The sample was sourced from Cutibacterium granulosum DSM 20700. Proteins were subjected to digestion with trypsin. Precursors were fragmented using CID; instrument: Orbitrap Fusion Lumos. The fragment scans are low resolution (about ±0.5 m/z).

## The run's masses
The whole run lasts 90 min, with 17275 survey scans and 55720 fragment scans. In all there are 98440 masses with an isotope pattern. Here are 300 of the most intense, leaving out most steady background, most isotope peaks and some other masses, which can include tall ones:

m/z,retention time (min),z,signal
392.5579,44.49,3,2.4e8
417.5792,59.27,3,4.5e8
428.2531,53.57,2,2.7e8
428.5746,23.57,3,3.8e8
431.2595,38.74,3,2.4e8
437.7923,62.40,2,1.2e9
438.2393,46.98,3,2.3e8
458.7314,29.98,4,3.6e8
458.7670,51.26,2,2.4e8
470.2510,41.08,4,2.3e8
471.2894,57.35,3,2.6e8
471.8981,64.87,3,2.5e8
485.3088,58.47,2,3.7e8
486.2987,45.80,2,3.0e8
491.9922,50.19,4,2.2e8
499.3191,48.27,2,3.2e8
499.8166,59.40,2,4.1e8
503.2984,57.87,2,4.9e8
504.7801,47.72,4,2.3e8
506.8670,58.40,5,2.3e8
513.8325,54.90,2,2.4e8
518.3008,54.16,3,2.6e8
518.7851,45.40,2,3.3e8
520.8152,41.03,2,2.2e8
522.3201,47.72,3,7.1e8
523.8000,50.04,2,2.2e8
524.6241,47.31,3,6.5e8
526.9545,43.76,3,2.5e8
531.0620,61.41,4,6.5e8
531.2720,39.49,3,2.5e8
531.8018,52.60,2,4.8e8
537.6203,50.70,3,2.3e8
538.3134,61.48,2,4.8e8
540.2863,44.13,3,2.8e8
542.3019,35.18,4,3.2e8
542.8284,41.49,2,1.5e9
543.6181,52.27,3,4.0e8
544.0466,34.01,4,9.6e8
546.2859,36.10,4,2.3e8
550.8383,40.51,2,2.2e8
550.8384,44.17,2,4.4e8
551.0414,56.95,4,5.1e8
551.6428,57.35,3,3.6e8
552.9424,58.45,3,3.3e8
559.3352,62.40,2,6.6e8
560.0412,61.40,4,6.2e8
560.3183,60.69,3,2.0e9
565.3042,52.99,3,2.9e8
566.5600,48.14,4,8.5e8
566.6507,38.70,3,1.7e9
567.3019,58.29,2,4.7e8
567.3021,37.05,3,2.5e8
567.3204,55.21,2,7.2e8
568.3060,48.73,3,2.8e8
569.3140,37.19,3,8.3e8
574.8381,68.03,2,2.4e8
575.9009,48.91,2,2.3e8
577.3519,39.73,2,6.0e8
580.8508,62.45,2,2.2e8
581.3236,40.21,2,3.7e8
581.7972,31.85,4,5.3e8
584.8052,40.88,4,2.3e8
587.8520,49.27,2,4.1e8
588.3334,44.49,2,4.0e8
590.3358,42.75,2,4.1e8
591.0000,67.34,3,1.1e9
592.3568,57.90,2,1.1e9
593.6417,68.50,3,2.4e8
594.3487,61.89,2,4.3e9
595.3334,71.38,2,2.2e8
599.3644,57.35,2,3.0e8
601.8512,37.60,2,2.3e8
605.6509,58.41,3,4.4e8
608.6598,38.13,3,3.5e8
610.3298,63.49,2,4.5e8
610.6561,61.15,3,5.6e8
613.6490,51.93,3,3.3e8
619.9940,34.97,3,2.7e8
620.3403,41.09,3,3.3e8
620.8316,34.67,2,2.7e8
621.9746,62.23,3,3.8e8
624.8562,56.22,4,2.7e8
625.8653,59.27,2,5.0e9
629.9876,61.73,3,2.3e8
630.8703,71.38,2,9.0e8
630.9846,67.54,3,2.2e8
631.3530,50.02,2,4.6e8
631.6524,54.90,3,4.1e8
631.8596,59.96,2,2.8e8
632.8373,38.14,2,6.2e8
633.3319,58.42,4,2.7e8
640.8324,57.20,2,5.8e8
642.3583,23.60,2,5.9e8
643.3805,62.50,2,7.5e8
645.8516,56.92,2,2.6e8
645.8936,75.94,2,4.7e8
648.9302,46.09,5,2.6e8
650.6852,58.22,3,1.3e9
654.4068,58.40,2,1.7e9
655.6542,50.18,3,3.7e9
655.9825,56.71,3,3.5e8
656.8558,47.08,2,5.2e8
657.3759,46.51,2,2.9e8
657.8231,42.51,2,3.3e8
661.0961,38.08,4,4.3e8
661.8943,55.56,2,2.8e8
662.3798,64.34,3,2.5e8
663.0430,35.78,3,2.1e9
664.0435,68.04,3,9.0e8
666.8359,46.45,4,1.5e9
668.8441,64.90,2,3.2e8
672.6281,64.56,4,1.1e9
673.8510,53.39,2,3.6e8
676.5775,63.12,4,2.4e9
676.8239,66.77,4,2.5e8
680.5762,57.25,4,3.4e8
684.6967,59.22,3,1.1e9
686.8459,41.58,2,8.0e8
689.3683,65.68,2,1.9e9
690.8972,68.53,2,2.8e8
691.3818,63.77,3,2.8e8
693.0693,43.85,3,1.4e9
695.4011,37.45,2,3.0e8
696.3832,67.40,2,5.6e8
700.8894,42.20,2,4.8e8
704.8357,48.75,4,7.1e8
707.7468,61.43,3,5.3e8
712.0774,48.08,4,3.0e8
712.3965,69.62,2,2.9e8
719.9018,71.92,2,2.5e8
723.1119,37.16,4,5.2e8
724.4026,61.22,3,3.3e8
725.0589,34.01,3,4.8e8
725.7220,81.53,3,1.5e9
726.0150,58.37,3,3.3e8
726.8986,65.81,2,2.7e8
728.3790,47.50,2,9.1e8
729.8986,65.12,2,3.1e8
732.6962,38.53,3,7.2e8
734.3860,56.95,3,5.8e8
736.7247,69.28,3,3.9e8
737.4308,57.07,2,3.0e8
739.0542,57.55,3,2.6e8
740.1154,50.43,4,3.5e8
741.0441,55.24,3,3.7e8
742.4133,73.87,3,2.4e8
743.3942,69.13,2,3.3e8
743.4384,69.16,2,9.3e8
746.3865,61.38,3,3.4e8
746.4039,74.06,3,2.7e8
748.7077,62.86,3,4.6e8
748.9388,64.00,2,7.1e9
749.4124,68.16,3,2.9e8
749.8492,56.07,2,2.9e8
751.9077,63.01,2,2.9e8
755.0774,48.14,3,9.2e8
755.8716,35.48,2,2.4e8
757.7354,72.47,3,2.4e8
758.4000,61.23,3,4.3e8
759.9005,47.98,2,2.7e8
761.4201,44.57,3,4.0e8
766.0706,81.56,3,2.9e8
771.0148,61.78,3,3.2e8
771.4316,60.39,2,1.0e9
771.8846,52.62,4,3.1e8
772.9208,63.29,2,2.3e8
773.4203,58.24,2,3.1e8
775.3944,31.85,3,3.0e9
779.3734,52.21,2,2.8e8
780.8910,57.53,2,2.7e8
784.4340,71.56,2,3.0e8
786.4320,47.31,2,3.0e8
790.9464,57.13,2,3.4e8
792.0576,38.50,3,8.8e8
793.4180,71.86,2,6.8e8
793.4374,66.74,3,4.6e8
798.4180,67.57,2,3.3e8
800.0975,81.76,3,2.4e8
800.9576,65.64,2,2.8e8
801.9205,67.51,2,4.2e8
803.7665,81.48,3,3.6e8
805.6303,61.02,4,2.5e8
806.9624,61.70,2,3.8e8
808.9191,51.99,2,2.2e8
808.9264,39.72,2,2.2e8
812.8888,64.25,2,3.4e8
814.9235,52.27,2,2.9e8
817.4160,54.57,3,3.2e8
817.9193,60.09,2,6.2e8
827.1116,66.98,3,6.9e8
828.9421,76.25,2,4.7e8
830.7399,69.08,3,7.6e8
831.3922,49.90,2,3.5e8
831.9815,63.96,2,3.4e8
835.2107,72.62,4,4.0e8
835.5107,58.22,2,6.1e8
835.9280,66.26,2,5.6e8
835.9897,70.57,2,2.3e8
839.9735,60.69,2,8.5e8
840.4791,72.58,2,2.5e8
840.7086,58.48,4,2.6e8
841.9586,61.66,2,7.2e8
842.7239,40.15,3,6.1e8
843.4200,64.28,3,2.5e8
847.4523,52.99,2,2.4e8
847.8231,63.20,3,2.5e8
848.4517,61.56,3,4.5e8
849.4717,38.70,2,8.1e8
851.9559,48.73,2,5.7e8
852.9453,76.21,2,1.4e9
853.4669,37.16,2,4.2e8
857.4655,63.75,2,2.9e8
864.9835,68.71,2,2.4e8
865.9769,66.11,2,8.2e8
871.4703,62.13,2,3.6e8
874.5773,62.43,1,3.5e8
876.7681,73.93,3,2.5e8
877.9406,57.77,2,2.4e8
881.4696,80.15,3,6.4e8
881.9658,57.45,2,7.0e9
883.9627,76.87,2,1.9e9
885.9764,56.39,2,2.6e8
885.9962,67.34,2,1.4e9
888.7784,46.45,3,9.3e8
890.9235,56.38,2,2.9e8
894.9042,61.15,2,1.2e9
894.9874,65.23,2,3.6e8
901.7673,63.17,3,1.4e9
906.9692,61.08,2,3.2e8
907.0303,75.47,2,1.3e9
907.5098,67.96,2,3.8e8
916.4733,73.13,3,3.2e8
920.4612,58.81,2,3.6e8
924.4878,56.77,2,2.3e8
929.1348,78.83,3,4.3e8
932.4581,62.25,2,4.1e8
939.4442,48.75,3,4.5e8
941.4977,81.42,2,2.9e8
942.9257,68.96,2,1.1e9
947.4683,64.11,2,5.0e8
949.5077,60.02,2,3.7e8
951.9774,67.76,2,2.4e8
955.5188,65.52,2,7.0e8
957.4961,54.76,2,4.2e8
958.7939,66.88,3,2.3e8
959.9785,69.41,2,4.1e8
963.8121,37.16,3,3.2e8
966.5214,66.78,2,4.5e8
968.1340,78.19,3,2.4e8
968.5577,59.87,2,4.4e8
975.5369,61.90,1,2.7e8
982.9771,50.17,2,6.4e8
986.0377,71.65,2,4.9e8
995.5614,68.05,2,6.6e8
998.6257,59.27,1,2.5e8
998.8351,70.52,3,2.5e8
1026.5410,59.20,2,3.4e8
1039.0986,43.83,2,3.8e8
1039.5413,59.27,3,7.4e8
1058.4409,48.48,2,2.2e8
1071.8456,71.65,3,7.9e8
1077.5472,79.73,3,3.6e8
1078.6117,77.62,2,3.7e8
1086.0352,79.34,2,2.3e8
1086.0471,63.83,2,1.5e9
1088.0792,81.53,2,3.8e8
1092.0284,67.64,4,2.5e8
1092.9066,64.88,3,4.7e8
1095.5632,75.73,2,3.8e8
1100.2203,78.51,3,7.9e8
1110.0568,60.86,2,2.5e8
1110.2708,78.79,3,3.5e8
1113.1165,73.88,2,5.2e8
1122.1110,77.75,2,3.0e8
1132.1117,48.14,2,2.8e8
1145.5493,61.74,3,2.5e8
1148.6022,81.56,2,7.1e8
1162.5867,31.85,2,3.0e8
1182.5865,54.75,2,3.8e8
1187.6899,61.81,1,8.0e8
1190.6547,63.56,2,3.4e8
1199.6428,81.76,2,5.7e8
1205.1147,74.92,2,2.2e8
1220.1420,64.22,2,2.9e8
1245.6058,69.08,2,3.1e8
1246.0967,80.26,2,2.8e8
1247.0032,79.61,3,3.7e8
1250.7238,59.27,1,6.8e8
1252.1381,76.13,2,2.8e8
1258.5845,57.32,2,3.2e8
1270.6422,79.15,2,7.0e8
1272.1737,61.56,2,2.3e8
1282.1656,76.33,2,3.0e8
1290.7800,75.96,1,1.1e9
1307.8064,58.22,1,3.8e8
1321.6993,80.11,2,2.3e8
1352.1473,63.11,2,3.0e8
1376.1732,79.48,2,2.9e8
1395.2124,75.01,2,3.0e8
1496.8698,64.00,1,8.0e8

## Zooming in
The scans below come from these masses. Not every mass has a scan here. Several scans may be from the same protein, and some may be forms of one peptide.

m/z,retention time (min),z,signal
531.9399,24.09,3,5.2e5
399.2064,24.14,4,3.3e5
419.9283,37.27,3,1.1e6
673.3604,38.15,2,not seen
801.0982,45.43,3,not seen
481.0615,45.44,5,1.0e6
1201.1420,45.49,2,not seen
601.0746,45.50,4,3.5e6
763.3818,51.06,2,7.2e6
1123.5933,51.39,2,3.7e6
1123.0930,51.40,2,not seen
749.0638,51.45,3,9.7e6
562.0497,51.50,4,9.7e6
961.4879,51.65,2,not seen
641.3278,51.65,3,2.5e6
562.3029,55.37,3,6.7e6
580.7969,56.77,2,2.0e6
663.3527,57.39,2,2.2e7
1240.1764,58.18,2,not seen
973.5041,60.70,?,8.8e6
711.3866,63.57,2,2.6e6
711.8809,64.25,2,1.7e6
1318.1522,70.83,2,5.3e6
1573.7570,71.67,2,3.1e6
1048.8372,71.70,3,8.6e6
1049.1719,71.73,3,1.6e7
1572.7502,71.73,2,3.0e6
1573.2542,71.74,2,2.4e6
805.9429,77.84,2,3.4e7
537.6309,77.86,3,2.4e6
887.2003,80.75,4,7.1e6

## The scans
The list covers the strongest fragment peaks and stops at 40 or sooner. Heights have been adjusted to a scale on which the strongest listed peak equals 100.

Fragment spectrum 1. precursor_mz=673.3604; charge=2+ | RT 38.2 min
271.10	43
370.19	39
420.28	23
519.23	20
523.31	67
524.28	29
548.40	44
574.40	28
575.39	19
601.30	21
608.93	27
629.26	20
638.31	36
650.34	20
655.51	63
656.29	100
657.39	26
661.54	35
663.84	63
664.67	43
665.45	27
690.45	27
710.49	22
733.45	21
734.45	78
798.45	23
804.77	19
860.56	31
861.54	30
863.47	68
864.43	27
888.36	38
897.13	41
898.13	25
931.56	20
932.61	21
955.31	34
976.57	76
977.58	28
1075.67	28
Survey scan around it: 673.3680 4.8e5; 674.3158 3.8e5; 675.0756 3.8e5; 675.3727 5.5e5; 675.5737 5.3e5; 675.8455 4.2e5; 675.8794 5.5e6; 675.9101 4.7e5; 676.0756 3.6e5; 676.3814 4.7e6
Peptide: no peptide assigned

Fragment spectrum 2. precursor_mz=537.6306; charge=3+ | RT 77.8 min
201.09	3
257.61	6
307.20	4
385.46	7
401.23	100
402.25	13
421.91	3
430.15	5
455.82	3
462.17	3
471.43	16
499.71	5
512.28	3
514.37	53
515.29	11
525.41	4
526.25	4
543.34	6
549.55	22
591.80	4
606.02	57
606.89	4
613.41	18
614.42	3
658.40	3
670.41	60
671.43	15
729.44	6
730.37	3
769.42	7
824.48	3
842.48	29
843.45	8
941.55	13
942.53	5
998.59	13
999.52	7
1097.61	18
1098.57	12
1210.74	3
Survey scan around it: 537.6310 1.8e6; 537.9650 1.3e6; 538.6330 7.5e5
Peptide: GSGDLLDALVGVLPER (0.99)
Protein: GTPase Der (engA, A0A9X5R4A1)
Fragment ions: 201.09 -> y3++, 257.61 -> y4++, 307.20 -> y5++, 385.46 -> y7++, 401.23 -> y3+, 421.91 -> b9++, 430.15 -> b5+, 471.43 -> b10++, 499.71 -> b11++, 514.37 -> y4+, 515.29 -> y4+ M+1, 525.41 -> b6-H2O+, 543.34 -> b6+, 549.55 -> b12++, 606.02 -> b13++, 613.41 -> y5+, 614.42 -> y5+ M+1, 658.40 -> b7+, 670.41 -> y6+, 671.43 -> y6+ M+1, 729.44 -> b8+, 730.37 -> b8+ M+1, 769.42 -> y7+, 824.48 -> b9-H2O+, 842.48 -> b9+, 843.45 -> b9+ M+1, 941.55 -> b10+, 942.53 -> b10+ M+1, 998.59 -> b11+, 999.52 -> b11+ M+1, 1097.61 -> b12+, 1098.57 -> b12+ M+1, 1210.74 -> b13+

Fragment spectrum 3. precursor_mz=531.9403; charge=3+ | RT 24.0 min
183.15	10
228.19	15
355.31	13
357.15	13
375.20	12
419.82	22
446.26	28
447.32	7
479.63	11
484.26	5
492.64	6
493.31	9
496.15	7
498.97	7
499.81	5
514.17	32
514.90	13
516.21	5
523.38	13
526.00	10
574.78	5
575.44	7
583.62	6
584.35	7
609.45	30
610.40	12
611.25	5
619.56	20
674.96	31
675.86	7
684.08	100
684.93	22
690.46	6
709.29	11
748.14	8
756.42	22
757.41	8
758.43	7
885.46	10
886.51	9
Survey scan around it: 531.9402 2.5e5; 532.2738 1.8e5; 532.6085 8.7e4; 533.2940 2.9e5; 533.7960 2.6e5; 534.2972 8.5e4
Peptide: VKEASGHEFYASLR (0.99)
Protein: GTPase Der (engA, A0A9X5R4A1)
Fragment ions: 228.19 -> b2+, 355.31 -> b7++, 357.15 -> b3+, 375.20 -> y3+, 419.82 -> b8++, 446.26 -> y4+, 447.32 -> y4+ M+1, 484.26 -> b9-H2O++, 493.31 -> b9++, 498.97 -> y13+++, 526.00 -> parent-H2O+++, 609.45 -> y5+, 619.56 -> y11++, 674.96 -> y12-H2O++, 684.08 -> y12++, 709.29 -> b7+, 748.14 -> y13++, 756.42 -> y6+, 757.41 -> y6+ M+1, 885.46 -> y7+

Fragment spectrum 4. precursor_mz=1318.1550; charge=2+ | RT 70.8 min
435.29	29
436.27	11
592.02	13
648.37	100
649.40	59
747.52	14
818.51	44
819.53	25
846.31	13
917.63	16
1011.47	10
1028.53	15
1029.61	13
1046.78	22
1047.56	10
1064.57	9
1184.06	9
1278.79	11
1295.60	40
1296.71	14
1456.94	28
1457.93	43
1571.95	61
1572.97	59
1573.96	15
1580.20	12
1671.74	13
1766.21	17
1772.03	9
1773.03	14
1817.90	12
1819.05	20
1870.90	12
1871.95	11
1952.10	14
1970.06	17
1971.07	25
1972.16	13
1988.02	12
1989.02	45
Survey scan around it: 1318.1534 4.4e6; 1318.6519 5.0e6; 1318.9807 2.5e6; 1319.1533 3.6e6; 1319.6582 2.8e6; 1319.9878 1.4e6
Peptide: SVVSDMSGTTVDPVDEVVAVGGVPYR (0.90)
Protein: GTPase Der (engA, A0A9X5R4A1)
Fragment ions: 435.29 -> y3+, 436.27 -> y3+ M+1, 648.37 -> y6+, 747.52 -> y7+, 818.51 -> y8+, 819.53 -> y8+ M+1, 846.31 -> b9-H2O+, 917.63 -> y9+, 1064.57 -> b11+, 1456.94 -> y14+, 1571.95 -> y15+, 1572.97 -> y15+ M+1, 1772.03 -> y17+, 1817.90 -> b18+, 1870.90 -> b19-H2O+, 1871.95 -> b19-H2O+ M+1, 1970.06 -> b20-H2O+, 1988.02 -> b20+

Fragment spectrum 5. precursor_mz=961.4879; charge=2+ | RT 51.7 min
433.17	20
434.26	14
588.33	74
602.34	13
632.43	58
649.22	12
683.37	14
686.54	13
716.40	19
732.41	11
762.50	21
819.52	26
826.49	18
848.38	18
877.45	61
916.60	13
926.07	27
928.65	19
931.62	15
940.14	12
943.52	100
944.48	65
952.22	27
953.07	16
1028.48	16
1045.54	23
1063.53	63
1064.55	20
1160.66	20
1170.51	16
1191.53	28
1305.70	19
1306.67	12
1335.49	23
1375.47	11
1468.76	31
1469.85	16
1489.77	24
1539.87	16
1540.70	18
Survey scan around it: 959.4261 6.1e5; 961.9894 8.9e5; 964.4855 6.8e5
Peptide: ALVVAYNKWDLTDEER (0.99)
Protein: GTPase Der (engA, A0A9X5R4A1)
Fragment ions: 433.17 -> y3+, 649.22 -> y5+, 762.50 -> y6+, 877.45 -> y7+, 926.07 -> y15++, 1045.54 -> b9+ or y8-H2O+, 1063.53 -> y8+, 1064.55 -> y8+ M+1, 1160.66 -> b10+, 1191.53 -> y9+, 1305.70 -> y10+, 1306.67 -> y10+ M+1, 1468.76 -> y11+, 1469.85 -> y11+ M+1, 1489.77 -> b13+, 1539.87 -> y12+, 1540.70 -> y12+ M+1

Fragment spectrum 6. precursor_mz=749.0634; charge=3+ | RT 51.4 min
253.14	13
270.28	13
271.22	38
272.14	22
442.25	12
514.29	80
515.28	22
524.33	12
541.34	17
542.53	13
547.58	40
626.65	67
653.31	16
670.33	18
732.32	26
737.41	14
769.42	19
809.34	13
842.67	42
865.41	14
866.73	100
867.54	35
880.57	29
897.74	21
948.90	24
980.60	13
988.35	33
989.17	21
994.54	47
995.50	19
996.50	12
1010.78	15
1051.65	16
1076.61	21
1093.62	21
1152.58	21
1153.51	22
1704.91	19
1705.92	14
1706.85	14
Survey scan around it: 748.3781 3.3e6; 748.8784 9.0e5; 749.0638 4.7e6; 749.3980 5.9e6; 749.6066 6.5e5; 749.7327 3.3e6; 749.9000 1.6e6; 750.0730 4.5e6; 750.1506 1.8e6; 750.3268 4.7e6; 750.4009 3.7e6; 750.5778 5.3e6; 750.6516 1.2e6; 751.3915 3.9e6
Peptide: LREDFGFEGTPVQVEIRPR (0.99)
Protein: GTPase Der (engA, A0A9X5R4A1)
Fragment ions: 253.14 -> b2-NH3+, 270.28 -> b2+, 271.22 -> y4++, 272.14 -> y2+, 514.29 -> b4+, 515.28 -> b4+ M+1, 524.33 -> y4-NH3+, 541.34 -> y4+, 547.58 -> y9++, 626.65 -> y11++, 670.33 -> y5+, 769.42 -> y6+, 865.41 -> b7+, 866.73 -> y15++, 880.57 -> y7-NH3+, 988.35 -> y17++, 994.54 -> b8+, 995.50 -> b8+ M+1, 1076.61 -> y9-NH3+, 1093.62 -> y9+, 1152.58 -> b10+, 1704.91 -> b15+, 1705.92 -> b15+ M+1

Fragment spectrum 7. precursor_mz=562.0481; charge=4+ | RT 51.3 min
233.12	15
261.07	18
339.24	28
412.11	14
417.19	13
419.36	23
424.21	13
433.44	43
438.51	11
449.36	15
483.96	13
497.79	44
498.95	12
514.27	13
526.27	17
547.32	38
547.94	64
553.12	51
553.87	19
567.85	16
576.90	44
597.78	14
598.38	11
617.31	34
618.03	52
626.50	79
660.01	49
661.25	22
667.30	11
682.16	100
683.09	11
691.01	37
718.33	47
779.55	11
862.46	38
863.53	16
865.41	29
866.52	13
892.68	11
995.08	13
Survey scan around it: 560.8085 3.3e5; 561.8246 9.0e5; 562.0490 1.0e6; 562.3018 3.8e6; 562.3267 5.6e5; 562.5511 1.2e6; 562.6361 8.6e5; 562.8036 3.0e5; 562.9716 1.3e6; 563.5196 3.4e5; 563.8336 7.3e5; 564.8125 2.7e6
Same neutral mass as scan 6, in a different charge state and at about the same time. Recurring here: scan 6's b4+, b7+, y9++ and y11++.
Peptide: LREDFGFEGTPVQVEIRPR (0.99)
Protein: GTPase Der (engA, A0A9X5R4A1)
Fragment ions: 433.44 -> b7++, 449.36 -> y7++, 497.79 -> b8++, 514.27 -> b4+, 526.27 -> b9++, 547.32 -> y9++, 567.85 -> b10-H2O++, 576.90 -> b10++, 597.78 -> y10++, 626.50 -> y11++, 691.01 -> y12++, 718.33 -> b6+, 779.55 -> b14-H2O++, 865.41 -> b7+

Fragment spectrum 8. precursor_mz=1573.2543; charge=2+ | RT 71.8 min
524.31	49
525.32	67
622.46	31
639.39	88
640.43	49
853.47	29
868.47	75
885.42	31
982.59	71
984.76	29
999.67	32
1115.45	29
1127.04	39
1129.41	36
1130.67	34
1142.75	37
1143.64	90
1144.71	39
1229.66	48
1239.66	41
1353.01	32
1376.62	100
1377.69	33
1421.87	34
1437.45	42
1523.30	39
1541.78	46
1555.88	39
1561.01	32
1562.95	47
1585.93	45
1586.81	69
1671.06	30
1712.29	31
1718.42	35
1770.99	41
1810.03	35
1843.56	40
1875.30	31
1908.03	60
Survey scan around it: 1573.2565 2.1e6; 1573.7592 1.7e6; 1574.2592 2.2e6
Peptide: ILFGTQAHNC[Carbamidomethyl]PPTFALFTSGVMDDSYVR as its M+1 isotope (0.90)
Protein: GTPase Der (engA, A0A9X5R4A1)
Fragment ions: 524.31 -> y4+, 639.39 -> y5+, 640.43 -> y5+ M+1, 868.47 -> b8+, 885.42 -> y7+, 982.59 -> b9+, 1229.66 -> y11+, 1239.66 -> b11+, 1376.62 -> y12+, 1377.69 -> y12+ M+1

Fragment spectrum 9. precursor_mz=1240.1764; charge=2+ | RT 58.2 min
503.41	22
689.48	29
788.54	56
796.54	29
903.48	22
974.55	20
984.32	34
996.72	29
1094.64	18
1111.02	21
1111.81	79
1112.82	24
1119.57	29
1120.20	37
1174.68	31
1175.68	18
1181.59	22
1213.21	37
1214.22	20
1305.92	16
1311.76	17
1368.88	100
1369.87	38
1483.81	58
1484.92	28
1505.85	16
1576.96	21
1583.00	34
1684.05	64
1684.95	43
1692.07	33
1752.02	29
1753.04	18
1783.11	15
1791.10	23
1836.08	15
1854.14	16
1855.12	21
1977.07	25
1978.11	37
Peptide: LKPSSLAVTVDGHSIADVADLSVGK (0.99)
Protein: UvrABC system protein A (uvrA, U1FAQ4)
Fragment ions: 503.41 -> y5+, 689.48 -> y7+, 788.54 -> y8+, 796.54 -> b8+, 903.48 -> y9+, 974.55 -> y10+, 984.32 -> y20++, 996.72 -> b10+, 1094.64 -> b11-NH3+, 1111.81 -> b11+, 1112.82 -> b11+ M+1, 1119.57 -> y23++, 1174.68 -> y12+, 1175.68 -> y12+ M+1, 1305.92 -> b13+, 1311.76 -> y13+, 1368.88 -> y14+, 1369.87 -> y14+ M+1, 1483.81 -> y15+, 1484.92 -> y15+ M+1, 1505.85 -> b15+, 1576.96 -> b16+, 1583.00 -> y16+, 1684.05 -> y17+, 1684.95 -> y17+ M+1, 1692.07 -> b17+, 1783.11 -> y18+, 1791.10 -> b18+, 1836.08 -> y19-H2O+, 1854.14 -> y19+, 1855.12 -> y19+ M+1, 1977.07 -> b20+, 1978.11 -> b20+ M+1

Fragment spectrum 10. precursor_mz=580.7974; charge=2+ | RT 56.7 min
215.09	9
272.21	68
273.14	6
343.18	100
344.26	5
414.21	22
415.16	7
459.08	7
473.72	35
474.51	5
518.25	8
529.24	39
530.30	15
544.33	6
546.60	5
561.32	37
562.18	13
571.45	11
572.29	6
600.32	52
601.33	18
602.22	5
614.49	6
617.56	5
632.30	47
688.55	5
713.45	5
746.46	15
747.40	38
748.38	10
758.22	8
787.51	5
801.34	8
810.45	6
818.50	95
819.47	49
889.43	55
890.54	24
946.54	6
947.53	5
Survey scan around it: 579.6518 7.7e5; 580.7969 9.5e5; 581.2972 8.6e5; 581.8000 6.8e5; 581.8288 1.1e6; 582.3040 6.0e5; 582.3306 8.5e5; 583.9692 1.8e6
Peptide: DVQAFAWAPR (0.99)
Protein: GTPase Der (engA, A0A9X5R4A1)
Fragment ions: 215.09 -> b2+, 272.21 -> y2+, 343.18 -> y3+ or b3+, 414.21 -> b4+, 415.16 -> b4+ M+1, 473.72 -> y8++, 529.24 -> y4+, 530.30 -> y4+ M+1, 544.33 -> b5-NH3+, 561.32 -> b5+, 562.18 -> b5+ M+1, 600.32 -> y5+, 601.33 -> y5+ M+1, 632.30 -> b6+, 747.40 -> y6+, 748.38 -> y6+ M+1, 801.34 -> b7-NH3+, 818.50 -> y7+, 819.47 -> y7+ M+1, 889.43 -> b8+, 890.54 -> b8+ M+1, 946.54 -> y8+

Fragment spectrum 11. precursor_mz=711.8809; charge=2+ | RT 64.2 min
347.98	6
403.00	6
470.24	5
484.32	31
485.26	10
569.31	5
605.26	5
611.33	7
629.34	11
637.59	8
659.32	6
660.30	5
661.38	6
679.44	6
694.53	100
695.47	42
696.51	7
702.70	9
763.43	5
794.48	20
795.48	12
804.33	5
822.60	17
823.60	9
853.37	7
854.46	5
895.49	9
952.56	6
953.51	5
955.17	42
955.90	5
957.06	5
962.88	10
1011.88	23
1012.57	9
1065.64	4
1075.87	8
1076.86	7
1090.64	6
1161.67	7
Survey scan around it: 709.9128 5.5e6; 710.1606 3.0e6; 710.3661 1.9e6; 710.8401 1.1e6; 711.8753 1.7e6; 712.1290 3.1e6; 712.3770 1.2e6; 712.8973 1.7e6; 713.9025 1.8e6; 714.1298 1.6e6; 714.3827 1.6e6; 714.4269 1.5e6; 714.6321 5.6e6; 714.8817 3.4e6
Peptide: DQLIVFTGLSGSGK as its M+1 isotope (0.40)
Protein: UvrABC system protein A (uvrA, U1FAQ4), if the peptide is right
Fragment ions: 470.24 -> b4+, 569.31 -> b5+, 605.26 -> y7+, 702.70 -> parent-H2O++, 853.37 -> y9+, 854.46 -> y9+ M+1, 952.56 -> y10+, 953.51 -> y10+ M+1, 1065.64 -> y11+, 1161.67 -> y12-NH3+

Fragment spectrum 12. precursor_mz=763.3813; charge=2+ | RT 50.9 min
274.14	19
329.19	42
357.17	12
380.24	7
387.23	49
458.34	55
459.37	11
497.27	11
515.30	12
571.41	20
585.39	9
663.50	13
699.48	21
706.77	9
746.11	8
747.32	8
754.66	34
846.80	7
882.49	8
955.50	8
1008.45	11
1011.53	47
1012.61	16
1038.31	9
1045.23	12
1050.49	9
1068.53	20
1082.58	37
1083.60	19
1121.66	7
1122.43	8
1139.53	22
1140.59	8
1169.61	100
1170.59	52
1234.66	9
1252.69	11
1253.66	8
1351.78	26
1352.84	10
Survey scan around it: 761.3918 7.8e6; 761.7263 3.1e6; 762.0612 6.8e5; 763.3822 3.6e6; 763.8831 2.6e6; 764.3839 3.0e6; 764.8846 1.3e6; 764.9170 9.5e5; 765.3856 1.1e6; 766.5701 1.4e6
Peptide: no reliable match

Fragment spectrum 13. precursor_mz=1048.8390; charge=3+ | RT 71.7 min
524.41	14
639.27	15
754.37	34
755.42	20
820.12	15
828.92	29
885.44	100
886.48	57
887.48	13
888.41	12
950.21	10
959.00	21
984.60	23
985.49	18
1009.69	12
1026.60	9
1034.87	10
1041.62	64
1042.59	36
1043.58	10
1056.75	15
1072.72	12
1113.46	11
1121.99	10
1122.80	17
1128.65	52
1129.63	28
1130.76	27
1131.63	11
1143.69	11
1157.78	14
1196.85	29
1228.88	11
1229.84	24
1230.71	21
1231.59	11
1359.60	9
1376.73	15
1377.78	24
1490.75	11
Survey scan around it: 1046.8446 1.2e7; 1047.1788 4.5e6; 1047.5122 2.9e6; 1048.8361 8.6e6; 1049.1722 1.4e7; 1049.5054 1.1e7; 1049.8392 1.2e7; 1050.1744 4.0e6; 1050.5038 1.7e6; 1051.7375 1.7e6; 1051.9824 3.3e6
Peptide: ILFGTQAHNC[Carbamidomethyl]PPTFALFTSGVMDDSYVR (0.90)
Protein: GTPase Der (engA, A0A9X5R4A1)
Fragment ions: 524.41 -> y4+, 754.37 -> y6+, 755.42 -> y6+ M+1, 885.44 -> y7+, 886.48 -> y7+ M+1, 984.60 -> y8+, 985.49 -> y8+ M+1, 1041.62 -> y9+, 1042.59 -> y9+ M+1, 1128.65 -> y10+, 1129.63 -> y10+ M+1, 1376.73 -> y12+

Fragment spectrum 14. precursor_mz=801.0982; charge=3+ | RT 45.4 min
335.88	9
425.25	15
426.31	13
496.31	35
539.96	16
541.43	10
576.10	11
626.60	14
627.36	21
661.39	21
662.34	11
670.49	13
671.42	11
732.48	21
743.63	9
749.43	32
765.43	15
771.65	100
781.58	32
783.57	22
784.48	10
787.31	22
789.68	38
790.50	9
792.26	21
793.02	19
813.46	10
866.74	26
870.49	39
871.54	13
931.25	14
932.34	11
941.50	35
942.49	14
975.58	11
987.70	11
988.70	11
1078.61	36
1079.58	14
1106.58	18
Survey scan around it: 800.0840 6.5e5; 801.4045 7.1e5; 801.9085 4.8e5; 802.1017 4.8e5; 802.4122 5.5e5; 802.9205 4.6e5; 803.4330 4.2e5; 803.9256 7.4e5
Relative to scan 6, this peptide measures about 156.10 Da heavier. Shared peaks include that scan's y4+, y11++ and y17++.
Peptide: RLREDFGFEGTPVQVEIRPR (0.90)
Protein: GTPase Der (engA, A0A9X5R4A1)
Fragment ions: 335.88 -> b5++ or y5++, 541.43 -> y4+, 576.10 -> b9++, 626.60 -> y11++, 670.49 -> y5+ or b5+, 749.43 -> y19+++, 866.74 -> y15++ or b15++, 931.25 -> b16++, 987.70 -> b17++, 988.70 -> y17++

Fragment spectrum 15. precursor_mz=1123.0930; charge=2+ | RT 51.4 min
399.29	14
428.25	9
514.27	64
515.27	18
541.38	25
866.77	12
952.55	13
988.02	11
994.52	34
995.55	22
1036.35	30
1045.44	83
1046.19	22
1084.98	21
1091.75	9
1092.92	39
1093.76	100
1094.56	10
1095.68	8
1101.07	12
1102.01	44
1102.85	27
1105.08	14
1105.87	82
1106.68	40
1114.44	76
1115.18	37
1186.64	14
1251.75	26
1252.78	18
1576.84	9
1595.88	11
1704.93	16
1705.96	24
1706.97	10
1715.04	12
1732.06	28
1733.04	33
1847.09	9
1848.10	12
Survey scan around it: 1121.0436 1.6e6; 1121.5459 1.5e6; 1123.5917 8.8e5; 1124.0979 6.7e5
The same neutral mass as scan 6, in a different charge state and at about the same time. The peaks in common include scan 6's b4+, b8+, b15+, y4+, y9+ and y15++.
Peptide: LREDFGFEGTPVQVEIRPR (0.90)
Protein: GTPase Der (engA, A0A9X5R4A1)
Fragment ions: 399.29 -> b3+, 428.25 -> y3+, 514.27 -> b4+, 515.27 -> b4+ M+1, 541.38 -> y4+, 866.77 -> y15++, 994.52 -> b8+, 995.55 -> b8+ M+1, 1036.35 -> b18++, 1093.76 -> y9+, 1114.44 -> parent-H2O++, 1251.75 -> y11+, 1252.78 -> y11+ M+1, 1704.93 -> b15+, 1715.04 -> y15-NH3+, 1732.06 -> y15+, 1733.04 -> y15+ M+1, 1847.09 -> y16+, 1848.10 -> y16+ M+1

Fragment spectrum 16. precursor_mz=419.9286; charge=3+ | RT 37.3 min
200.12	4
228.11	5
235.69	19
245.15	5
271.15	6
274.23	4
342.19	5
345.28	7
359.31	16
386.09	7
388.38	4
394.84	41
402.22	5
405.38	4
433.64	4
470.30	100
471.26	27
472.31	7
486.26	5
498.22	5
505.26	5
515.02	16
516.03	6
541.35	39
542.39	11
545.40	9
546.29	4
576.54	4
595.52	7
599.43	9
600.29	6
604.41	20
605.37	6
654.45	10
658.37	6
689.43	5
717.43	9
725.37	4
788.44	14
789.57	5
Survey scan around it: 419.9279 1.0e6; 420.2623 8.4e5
Peptide: TKFQVLAPVVR (0.99)
Protein: UvrABC system protein A (uvrA, U1FAQ4)
Fragment ions: 235.69 -> y4++, 271.15 -> y5++, 274.23 -> y2+, 359.31 -> b6++ or b3-H2O+, 394.84 -> b7++, 470.30 -> y4+, 471.26 -> y4+ M+1, 505.26 -> b4+, 515.02 -> y9++, 541.35 -> y5+, 604.41 -> b5+, 605.37 -> b5+ M+1, 654.45 -> y6+, 717.43 -> b6+, 788.44 -> b7+, 789.57 -> b7+ M+1

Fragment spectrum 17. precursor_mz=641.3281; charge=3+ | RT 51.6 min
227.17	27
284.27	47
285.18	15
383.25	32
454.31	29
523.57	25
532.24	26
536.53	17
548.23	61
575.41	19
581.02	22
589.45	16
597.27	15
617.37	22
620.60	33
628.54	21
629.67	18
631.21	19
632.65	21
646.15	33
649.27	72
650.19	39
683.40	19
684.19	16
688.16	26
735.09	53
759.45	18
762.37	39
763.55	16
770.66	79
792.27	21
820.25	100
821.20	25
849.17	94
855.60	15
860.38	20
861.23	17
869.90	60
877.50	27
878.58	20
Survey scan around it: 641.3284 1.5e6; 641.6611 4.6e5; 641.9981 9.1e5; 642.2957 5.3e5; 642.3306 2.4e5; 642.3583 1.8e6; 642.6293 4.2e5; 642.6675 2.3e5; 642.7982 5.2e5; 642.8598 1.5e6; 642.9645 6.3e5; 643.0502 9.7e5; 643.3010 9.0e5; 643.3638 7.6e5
Same neutral mass as scan 5, at another charge and at about the same time. Recurring here: that scan's y5+, y6+ and y7+.
Peptide: ALVVAYNKWDLTDEER (0.99)
Protein: GTPase Der (engA, A0A9X5R4A1)
Fragment ions: 284.27 -> b3+, 383.25 -> b4+, 454.31 -> b5+, 532.24 -> y8++, 548.23 -> y4+, 581.02 -> b10++, 617.37 -> b6+, 628.54 -> b11-H2O++, 649.27 -> y5+, 650.19 -> y5+ M+1, 688.16 -> b12++, 735.09 -> y11++, 762.37 -> y6+, 763.55 -> y6+ M+1, 770.66 -> y12++, 820.25 -> y13++, 860.38 -> y7-NH3+ or y14-H2O++, 869.90 -> y14++, 877.50 -> y7+

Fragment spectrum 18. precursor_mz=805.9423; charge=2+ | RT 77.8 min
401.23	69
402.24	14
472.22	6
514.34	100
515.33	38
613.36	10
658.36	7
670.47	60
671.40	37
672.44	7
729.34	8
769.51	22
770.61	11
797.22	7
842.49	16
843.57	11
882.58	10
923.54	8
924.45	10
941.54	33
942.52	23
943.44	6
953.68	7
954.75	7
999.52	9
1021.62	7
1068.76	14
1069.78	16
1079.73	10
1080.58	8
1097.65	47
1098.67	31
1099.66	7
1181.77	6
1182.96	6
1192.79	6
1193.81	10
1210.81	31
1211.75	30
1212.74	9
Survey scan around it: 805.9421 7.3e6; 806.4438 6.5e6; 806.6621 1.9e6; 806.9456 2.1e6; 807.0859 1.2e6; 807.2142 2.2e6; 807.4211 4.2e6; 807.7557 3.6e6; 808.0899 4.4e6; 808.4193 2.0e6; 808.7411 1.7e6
Same neutral mass as scan 2, at another charge and at about the same time. Recurring here: that scan's b10+, b12+, b13+, y3+, y4+, y5+, y6+ and y7+.
Peptide: GSGDLLDALVGVLPER (0.99)
Protein: GTPase Der (engA, A0A9X5R4A1)
Fragment ions: 401.23 -> y3+, 514.34 -> y4+, 515.33 -> y4+ M+1, 613.36 -> y5+, 658.36 -> b7+, 670.47 -> y6+, 729.34 -> b8+, 769.51 -> y7+, 770.61 -> y7+ M+1, 797.22 -> parent-H2O++, 842.49 -> b9+, 843.57 -> b9+ M+1, 882.58 -> y8+, 923.54 -> b10-H2O+, 941.54 -> b10+, 942.52 -> b10+ M+1, 953.68 -> y9+, 1068.76 -> y10+, 1079.73 -> b12-H2O+, 1080.58 -> b12-H2O+ M+1, 1097.65 -> b12+, 1098.67 -> b12+ M+1, 1181.77 -> y11+, 1182.96 -> y11+ M+1, 1192.79 -> b13-H2O+, 1210.81 -> b13+

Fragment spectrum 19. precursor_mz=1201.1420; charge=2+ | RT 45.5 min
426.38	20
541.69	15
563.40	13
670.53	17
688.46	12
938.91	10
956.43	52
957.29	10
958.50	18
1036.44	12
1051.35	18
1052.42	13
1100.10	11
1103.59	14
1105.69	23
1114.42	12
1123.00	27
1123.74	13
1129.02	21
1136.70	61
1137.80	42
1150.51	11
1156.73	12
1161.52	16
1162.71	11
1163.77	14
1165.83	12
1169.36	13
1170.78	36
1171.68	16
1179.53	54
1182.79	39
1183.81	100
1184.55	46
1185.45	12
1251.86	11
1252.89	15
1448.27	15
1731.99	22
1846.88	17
Peptide: RLREDFGFEGTPVQVEIRPR (0.90)
Protein: GTPase Der (engA, A0A9X5R4A1)
Fragment ions: 426.38 -> b3+, 670.53 -> y5+ or b5+, 1114.42 -> b19++ or y19-H2O++, 1251.86 -> y11+, 1731.99 -> y15+ or b15+

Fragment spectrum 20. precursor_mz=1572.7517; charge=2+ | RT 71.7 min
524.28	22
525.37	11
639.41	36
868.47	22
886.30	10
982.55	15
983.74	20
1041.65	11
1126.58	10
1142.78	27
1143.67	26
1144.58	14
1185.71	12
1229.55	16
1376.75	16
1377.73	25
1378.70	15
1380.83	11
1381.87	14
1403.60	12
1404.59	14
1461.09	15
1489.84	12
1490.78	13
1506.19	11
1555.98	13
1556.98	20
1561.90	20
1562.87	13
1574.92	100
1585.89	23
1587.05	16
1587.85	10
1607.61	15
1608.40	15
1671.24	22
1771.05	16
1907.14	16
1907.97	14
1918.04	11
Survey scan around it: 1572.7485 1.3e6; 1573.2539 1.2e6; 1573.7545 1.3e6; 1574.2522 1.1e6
The same neutral mass as scan 13, at another charge and at about the same time. Shared peaks include that scan's y4+, y9+ and y12+.
Peptide: ILFGTQAHNC[Carbamidomethyl]PPTFALFTSGVMDDSYVR (0.90)
Protein: GTPase Der (engA, A0A9X5R4A1)
Fragment ions: 524.28 -> y4+, 639.41 -> y5+, 868.47 -> b8+, 982.55 -> b9+, 1041.65 -> y9+, 1142.78 -> b10+, 1229.55 -> y11+, 1376.75 -> y12+, 1489.84 -> y13+, 1490.78 -> y13+ M+1

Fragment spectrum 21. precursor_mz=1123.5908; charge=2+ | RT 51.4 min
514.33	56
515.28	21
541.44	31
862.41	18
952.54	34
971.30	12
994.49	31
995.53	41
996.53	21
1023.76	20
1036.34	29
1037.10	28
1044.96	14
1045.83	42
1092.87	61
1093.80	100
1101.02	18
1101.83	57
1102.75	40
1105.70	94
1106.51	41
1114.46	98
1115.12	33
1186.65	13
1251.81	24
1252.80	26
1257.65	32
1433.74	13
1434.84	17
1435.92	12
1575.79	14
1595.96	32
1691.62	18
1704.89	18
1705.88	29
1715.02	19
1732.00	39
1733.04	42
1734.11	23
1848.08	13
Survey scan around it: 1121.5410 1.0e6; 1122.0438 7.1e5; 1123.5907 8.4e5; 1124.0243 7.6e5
Peptide: LREDFGFEGTPVQVEIRPR as its M+1 isotope (0.90)
Protein: GTPase Der (engA, A0A9X5R4A1)
Fragment ions: 514.33 -> b4+, 515.28 -> b4+ M+1, 541.44 -> y4+, 994.49 -> b8+, 1036.34 -> b18++, 1093.80 -> y9+, 1114.46 -> parent-H2O++, 1251.81 -> y11+, 1575.79 -> b14+, 1704.89 -> b15+, 1715.02 -> y15-NH3+, 1732.00 -> y15+, 1733.04 -> y15+ M+1

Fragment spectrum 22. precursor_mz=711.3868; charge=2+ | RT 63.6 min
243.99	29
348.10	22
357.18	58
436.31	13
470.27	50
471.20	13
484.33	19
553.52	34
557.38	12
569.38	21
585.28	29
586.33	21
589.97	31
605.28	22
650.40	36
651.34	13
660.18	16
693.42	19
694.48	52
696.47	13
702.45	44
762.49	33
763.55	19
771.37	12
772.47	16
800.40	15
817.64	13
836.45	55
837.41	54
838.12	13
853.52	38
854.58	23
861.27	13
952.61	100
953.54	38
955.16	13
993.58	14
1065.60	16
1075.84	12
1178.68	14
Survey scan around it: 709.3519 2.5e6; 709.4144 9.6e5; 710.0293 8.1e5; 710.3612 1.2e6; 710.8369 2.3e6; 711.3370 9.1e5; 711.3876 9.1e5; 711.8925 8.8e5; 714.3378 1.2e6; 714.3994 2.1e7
Peptide: DQLIVFTGLSGSGK (0.90)
Protein: UvrABC system protein A (uvrA, U1FAQ4)
Fragment ions: 243.99 -> b2+, 348.10 -> y4+, 357.18 -> b3+, 470.27 -> b4+, 471.20 -> b4+ M+1, 569.38 -> b5+, 589.97 -> y12++, 605.28 -> y7+, 702.45 -> parent-H2O++, 800.40 -> b7-NH3+, 817.64 -> b7+, 853.52 -> y9+, 854.58 -> y9+ M+1, 952.61 -> y10+, 953.54 -> y10+ M+1, 1065.60 -> y11+, 1178.68 -> y12+

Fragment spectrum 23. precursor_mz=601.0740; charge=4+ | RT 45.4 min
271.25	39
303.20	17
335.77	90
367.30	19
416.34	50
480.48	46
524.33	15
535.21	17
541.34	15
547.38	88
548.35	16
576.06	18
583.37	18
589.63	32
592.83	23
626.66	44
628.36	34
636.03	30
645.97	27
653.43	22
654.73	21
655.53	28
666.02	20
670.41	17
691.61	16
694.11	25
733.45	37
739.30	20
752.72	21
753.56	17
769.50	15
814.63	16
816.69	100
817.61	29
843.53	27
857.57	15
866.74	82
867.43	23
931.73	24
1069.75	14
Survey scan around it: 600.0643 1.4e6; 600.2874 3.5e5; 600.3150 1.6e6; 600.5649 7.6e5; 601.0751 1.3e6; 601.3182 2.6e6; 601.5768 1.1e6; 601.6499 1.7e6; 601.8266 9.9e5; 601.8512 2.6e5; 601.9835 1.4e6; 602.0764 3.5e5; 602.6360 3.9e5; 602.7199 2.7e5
The same neutral mass as scan 14, in a different charge state and at about the same time. Recurring here: that scan's b9++, y4+ and y11++.
Peptide: RLREDFGFEGTPVQVEIRPR (0.90)
Protein: GTPase Der (engA, A0A9X5R4A1)
Fragment ions: 271.25 -> y4++, 335.77 -> b5++ or y5++, 524.33 -> y4-NH3+, 541.34 -> y4+, 547.38 -> y9++, 576.06 -> b9++, 626.66 -> y11++, 645.97 -> b11-H2O++, 654.73 -> b11++, 670.41 -> y5+ or b5+, 769.50 -> y6+, 816.69 -> b14++, 866.74 -> y15++ or b15++

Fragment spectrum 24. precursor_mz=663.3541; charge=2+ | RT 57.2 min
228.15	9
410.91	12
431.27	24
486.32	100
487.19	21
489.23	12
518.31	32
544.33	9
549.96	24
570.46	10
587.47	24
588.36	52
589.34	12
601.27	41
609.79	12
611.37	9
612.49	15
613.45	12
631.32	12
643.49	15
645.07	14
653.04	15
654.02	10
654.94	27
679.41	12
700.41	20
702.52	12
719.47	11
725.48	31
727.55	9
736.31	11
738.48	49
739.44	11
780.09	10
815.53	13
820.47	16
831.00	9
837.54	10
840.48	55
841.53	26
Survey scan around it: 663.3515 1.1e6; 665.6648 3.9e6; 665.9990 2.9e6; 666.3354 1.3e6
Peptide: unknown

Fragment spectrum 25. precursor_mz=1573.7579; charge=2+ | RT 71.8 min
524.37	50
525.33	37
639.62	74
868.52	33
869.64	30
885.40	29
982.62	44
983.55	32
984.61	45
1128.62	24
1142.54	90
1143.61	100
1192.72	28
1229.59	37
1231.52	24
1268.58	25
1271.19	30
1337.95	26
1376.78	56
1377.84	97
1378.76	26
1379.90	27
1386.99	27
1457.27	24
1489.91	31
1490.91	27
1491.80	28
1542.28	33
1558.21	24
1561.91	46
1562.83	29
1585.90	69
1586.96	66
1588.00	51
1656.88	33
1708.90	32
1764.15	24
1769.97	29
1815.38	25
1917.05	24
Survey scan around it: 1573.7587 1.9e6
Peptide: ILFGTQAHN[Deamidated]C[Carbamidomethyl]PPTFALFTSGVMDDSYVR as its M+1 isotope (0.70); or ILFGTQ[Deamidated]AHNC[Carbamidomethyl]PPTFALFTSGVMDDSYVR as its M+1 isotope (0.15)
Protein: GTPase Der (engA, A0A9X5R4A1)
Fragment ions (top candidate): 524.37 -> y4+, 868.52 -> b8+, 885.40 -> y7+, 984.61 -> y8+, 1128.62 -> y10+, 1143.61 -> b10+, 1229.59 -> y11+, 1376.78 -> y12+, 1386.99 -> y25++, 1489.91 -> y13+, 1490.91 -> y13+ M+1, 1585.90 -> b14+, 1586.96 -> b14+ M+1, 1656.88 -> b15+, 1769.97 -> b16+, 1917.05 -> b17+

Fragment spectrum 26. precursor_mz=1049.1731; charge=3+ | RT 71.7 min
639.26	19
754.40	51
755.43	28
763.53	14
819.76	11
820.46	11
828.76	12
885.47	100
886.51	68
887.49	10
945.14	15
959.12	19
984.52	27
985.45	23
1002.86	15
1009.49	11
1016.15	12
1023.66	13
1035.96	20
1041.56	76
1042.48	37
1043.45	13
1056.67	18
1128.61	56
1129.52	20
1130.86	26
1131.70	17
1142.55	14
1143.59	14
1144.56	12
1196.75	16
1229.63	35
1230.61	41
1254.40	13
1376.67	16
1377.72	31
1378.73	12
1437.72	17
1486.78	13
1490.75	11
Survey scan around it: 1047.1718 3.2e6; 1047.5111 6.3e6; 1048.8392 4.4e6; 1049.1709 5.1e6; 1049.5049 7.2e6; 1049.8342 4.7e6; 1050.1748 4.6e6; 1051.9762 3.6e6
Peptide: ILFGTQAHNC[Carbamidomethyl]PPTFALFTSGVMDDSYVR as its M+1 isotope (0.50); or ILFGTQAHN[Deamidated]C[Carbamidomethyl]PPTFALFTSGVMDDSYVR (0.30); or ILFGTQ[Deamidated]AHNC[Carbamidomethyl]PPTFALFTSGVMDDSYVR (0.05)
The 1 Da shift has two readings: isotope or deamidation.
Protein: GTPase Der (engA, A0A9X5R4A1)
Fragment ions (top candidate): 639.26 -> y5+, 754.40 -> y6+, 755.43 -> y6+ M+1, 828.76 -> b15++, 885.47 -> y7+, 886.51 -> y7+ M+1, 984.52 -> y8+, 1009.49 -> b18++, 1041.56 -> y9+, 1042.48 -> y9+ M+1, 1128.61 -> y10+, 1129.52 -> y10+ M+1, 1130.86 -> b21++, 1142.55 -> b10+, 1229.63 -> y11+, 1376.67 -> y12+, 1437.72 -> b13+

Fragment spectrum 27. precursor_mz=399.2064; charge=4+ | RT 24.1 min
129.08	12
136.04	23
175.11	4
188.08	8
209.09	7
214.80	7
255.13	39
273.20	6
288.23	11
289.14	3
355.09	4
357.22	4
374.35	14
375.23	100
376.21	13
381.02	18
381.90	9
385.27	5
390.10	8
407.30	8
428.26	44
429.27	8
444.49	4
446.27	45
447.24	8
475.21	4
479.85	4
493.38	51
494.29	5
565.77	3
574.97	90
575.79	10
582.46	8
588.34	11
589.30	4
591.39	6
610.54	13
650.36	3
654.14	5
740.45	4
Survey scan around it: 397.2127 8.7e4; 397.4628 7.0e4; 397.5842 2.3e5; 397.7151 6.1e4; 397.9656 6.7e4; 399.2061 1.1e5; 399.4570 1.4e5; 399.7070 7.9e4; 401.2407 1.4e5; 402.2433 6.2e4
The same neutral mass as scan 3, at another charge and at about the same time. Recurring here: that scan's b9++, y3+ and y4+.
Peptide: VKEASGHEFYASLR (0.99)
Protein: GTPase Der (engA, A0A9X5R4A1)
Fragment ions: 136.04 -> immonium Y, 175.11 -> y1+, 188.08 -> y3++, 288.23 -> y2+, 375.23 -> y3+, 376.21 -> y3+ M+1, 428.26 -> b4+, 429.27 -> b4+ M+1, 446.27 -> y4+, 447.24 -> y4+ M+1, 493.38 -> b9++, 574.97 -> b10++, 591.39 -> y5-H2O+, 610.54 -> b11++ or y11-H2O++

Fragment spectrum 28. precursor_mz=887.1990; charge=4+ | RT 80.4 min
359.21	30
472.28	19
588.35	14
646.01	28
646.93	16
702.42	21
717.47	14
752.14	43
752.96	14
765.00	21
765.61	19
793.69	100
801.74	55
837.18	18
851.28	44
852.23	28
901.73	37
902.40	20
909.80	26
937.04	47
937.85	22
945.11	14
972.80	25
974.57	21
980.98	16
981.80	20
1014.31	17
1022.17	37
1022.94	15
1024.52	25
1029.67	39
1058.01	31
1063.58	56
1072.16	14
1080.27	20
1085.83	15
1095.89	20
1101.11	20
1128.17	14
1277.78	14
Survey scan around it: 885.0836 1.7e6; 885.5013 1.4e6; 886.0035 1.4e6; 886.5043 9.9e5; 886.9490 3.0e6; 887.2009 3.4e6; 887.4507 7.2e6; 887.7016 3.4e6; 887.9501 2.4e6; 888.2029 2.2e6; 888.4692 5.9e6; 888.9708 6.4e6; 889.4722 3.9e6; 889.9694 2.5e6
Peptide: NMITGAAQM[Oxidation]DGAILVVAATDGPMPQTHEHVLLAR as its M+1 isotope (0.90)
Protein: Elongation factor Tu (tuf, A0A9X5LVN5)
Fragment ions: 359.21 -> y3+ or b3+, 472.28 -> y4+, 588.35 -> b6+, 646.01 -> b13++, 702.42 -> b14++, 765.00 -> y13++, 793.69 -> y14++, 837.18 -> b17++, 851.28 -> y15++, 901.73 -> y16++, 937.04 -> y17++, 972.80 -> y18++, 974.57 -> y8+, 1022.17 -> y19++, 1029.67 -> y30+++, 1058.01 -> b22++, 1128.17 -> y21++

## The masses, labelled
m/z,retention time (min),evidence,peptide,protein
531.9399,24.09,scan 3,VKEASGHEFYASLR,engA
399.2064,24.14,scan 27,VKEASGHEFYASLR,engA
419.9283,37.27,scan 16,TKFQVLAPVVR,uvrA
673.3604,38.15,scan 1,unlabelled,-
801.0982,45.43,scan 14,RLREDFGFEGTPVQVEIRPR,engA
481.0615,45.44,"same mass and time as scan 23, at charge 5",RLREDFGFEGTPVQVEIRPR,engA
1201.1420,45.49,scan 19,RLREDFGFEGTPVQVEIRPR,engA
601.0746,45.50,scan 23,RLREDFGFEGTPVQVEIRPR,engA
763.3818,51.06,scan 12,unlabelled,-
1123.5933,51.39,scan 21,LREDFGFEGTPVQVEIRPR as its M+1 isotope,engA
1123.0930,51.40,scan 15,LREDFGFEGTPVQVEIRPR,engA
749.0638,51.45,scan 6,LREDFGFEGTPVQVEIRPR,engA
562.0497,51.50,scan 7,LREDFGFEGTPVQVEIRPR,engA
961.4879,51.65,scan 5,ALVVAYNKWDLTDEER,engA
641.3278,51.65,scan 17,ALVVAYNKWDLTDEER,engA
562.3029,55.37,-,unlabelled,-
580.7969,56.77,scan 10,DVQAFAWAPR,engA
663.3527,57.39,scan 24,unlabelled,-
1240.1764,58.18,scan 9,LKPSSLAVTVDGHSIADVADLSVGK,uvrA
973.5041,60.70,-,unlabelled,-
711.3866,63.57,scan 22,DQLIVFTGLSGSGK,uvrA
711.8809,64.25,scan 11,DQLIVFTGLSGSGK as its M+1 isotope (only a guess),"uvrA, if the peptide is right"
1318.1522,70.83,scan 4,SVVSDMSGTTVDPVDEVVAVGGVPYR,engA
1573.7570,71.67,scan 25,ILFGTQAHN[Deamidated]C[Carbamidomethyl]PPTFALFTSGVMDDSYVR as its M+1 isotope (uncertain),engA
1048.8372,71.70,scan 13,ILFGTQAHNC[Carbamidomethyl]PPTFALFTSGVMDDSYVR,engA
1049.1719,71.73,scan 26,ILFGTQAHNC[Carbamidomethyl]PPTFALFTSGVMDDSYVR as its M+1 isotope (uncertain),engA
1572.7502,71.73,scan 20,ILFGTQAHNC[Carbamidomethyl]PPTFALFTSGVMDDSYVR,engA
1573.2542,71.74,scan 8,ILFGTQAHNC[Carbamidomethyl]PPTFALFTSGVMDDSYVR as its M+1 isotope,engA
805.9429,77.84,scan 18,GSGDLLDALVGVLPER,engA
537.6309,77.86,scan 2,GSGDLLDALVGVLPER,engA
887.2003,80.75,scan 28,NMITGAAQM[Oxidation]DGAILVVAATDGPMPQTHEHVLLAR as its M+1 isotope,tuf

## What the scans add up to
- Scans 2, 3, 4, 5, 6, 7, 8, 10, 13, 14, 15, 17, 18, 19, 20, 21, 23, 25, 26 and 27: 8 peptides of GTPase Der (engA, A0A9X5R4A1). These scans cover residues 165-180, 216-241, 252-265, 303-318, 329-338, 395-422 and 427-446 of its 457 residues.
- Scans 9, 16 and 22: 3 peptides of UvrABC system protein A (uvrA, U1FAQ4). These scans cover residues 19-32, 141-151 and 414-438 of its 498 residues. Scan 11 may belong here too.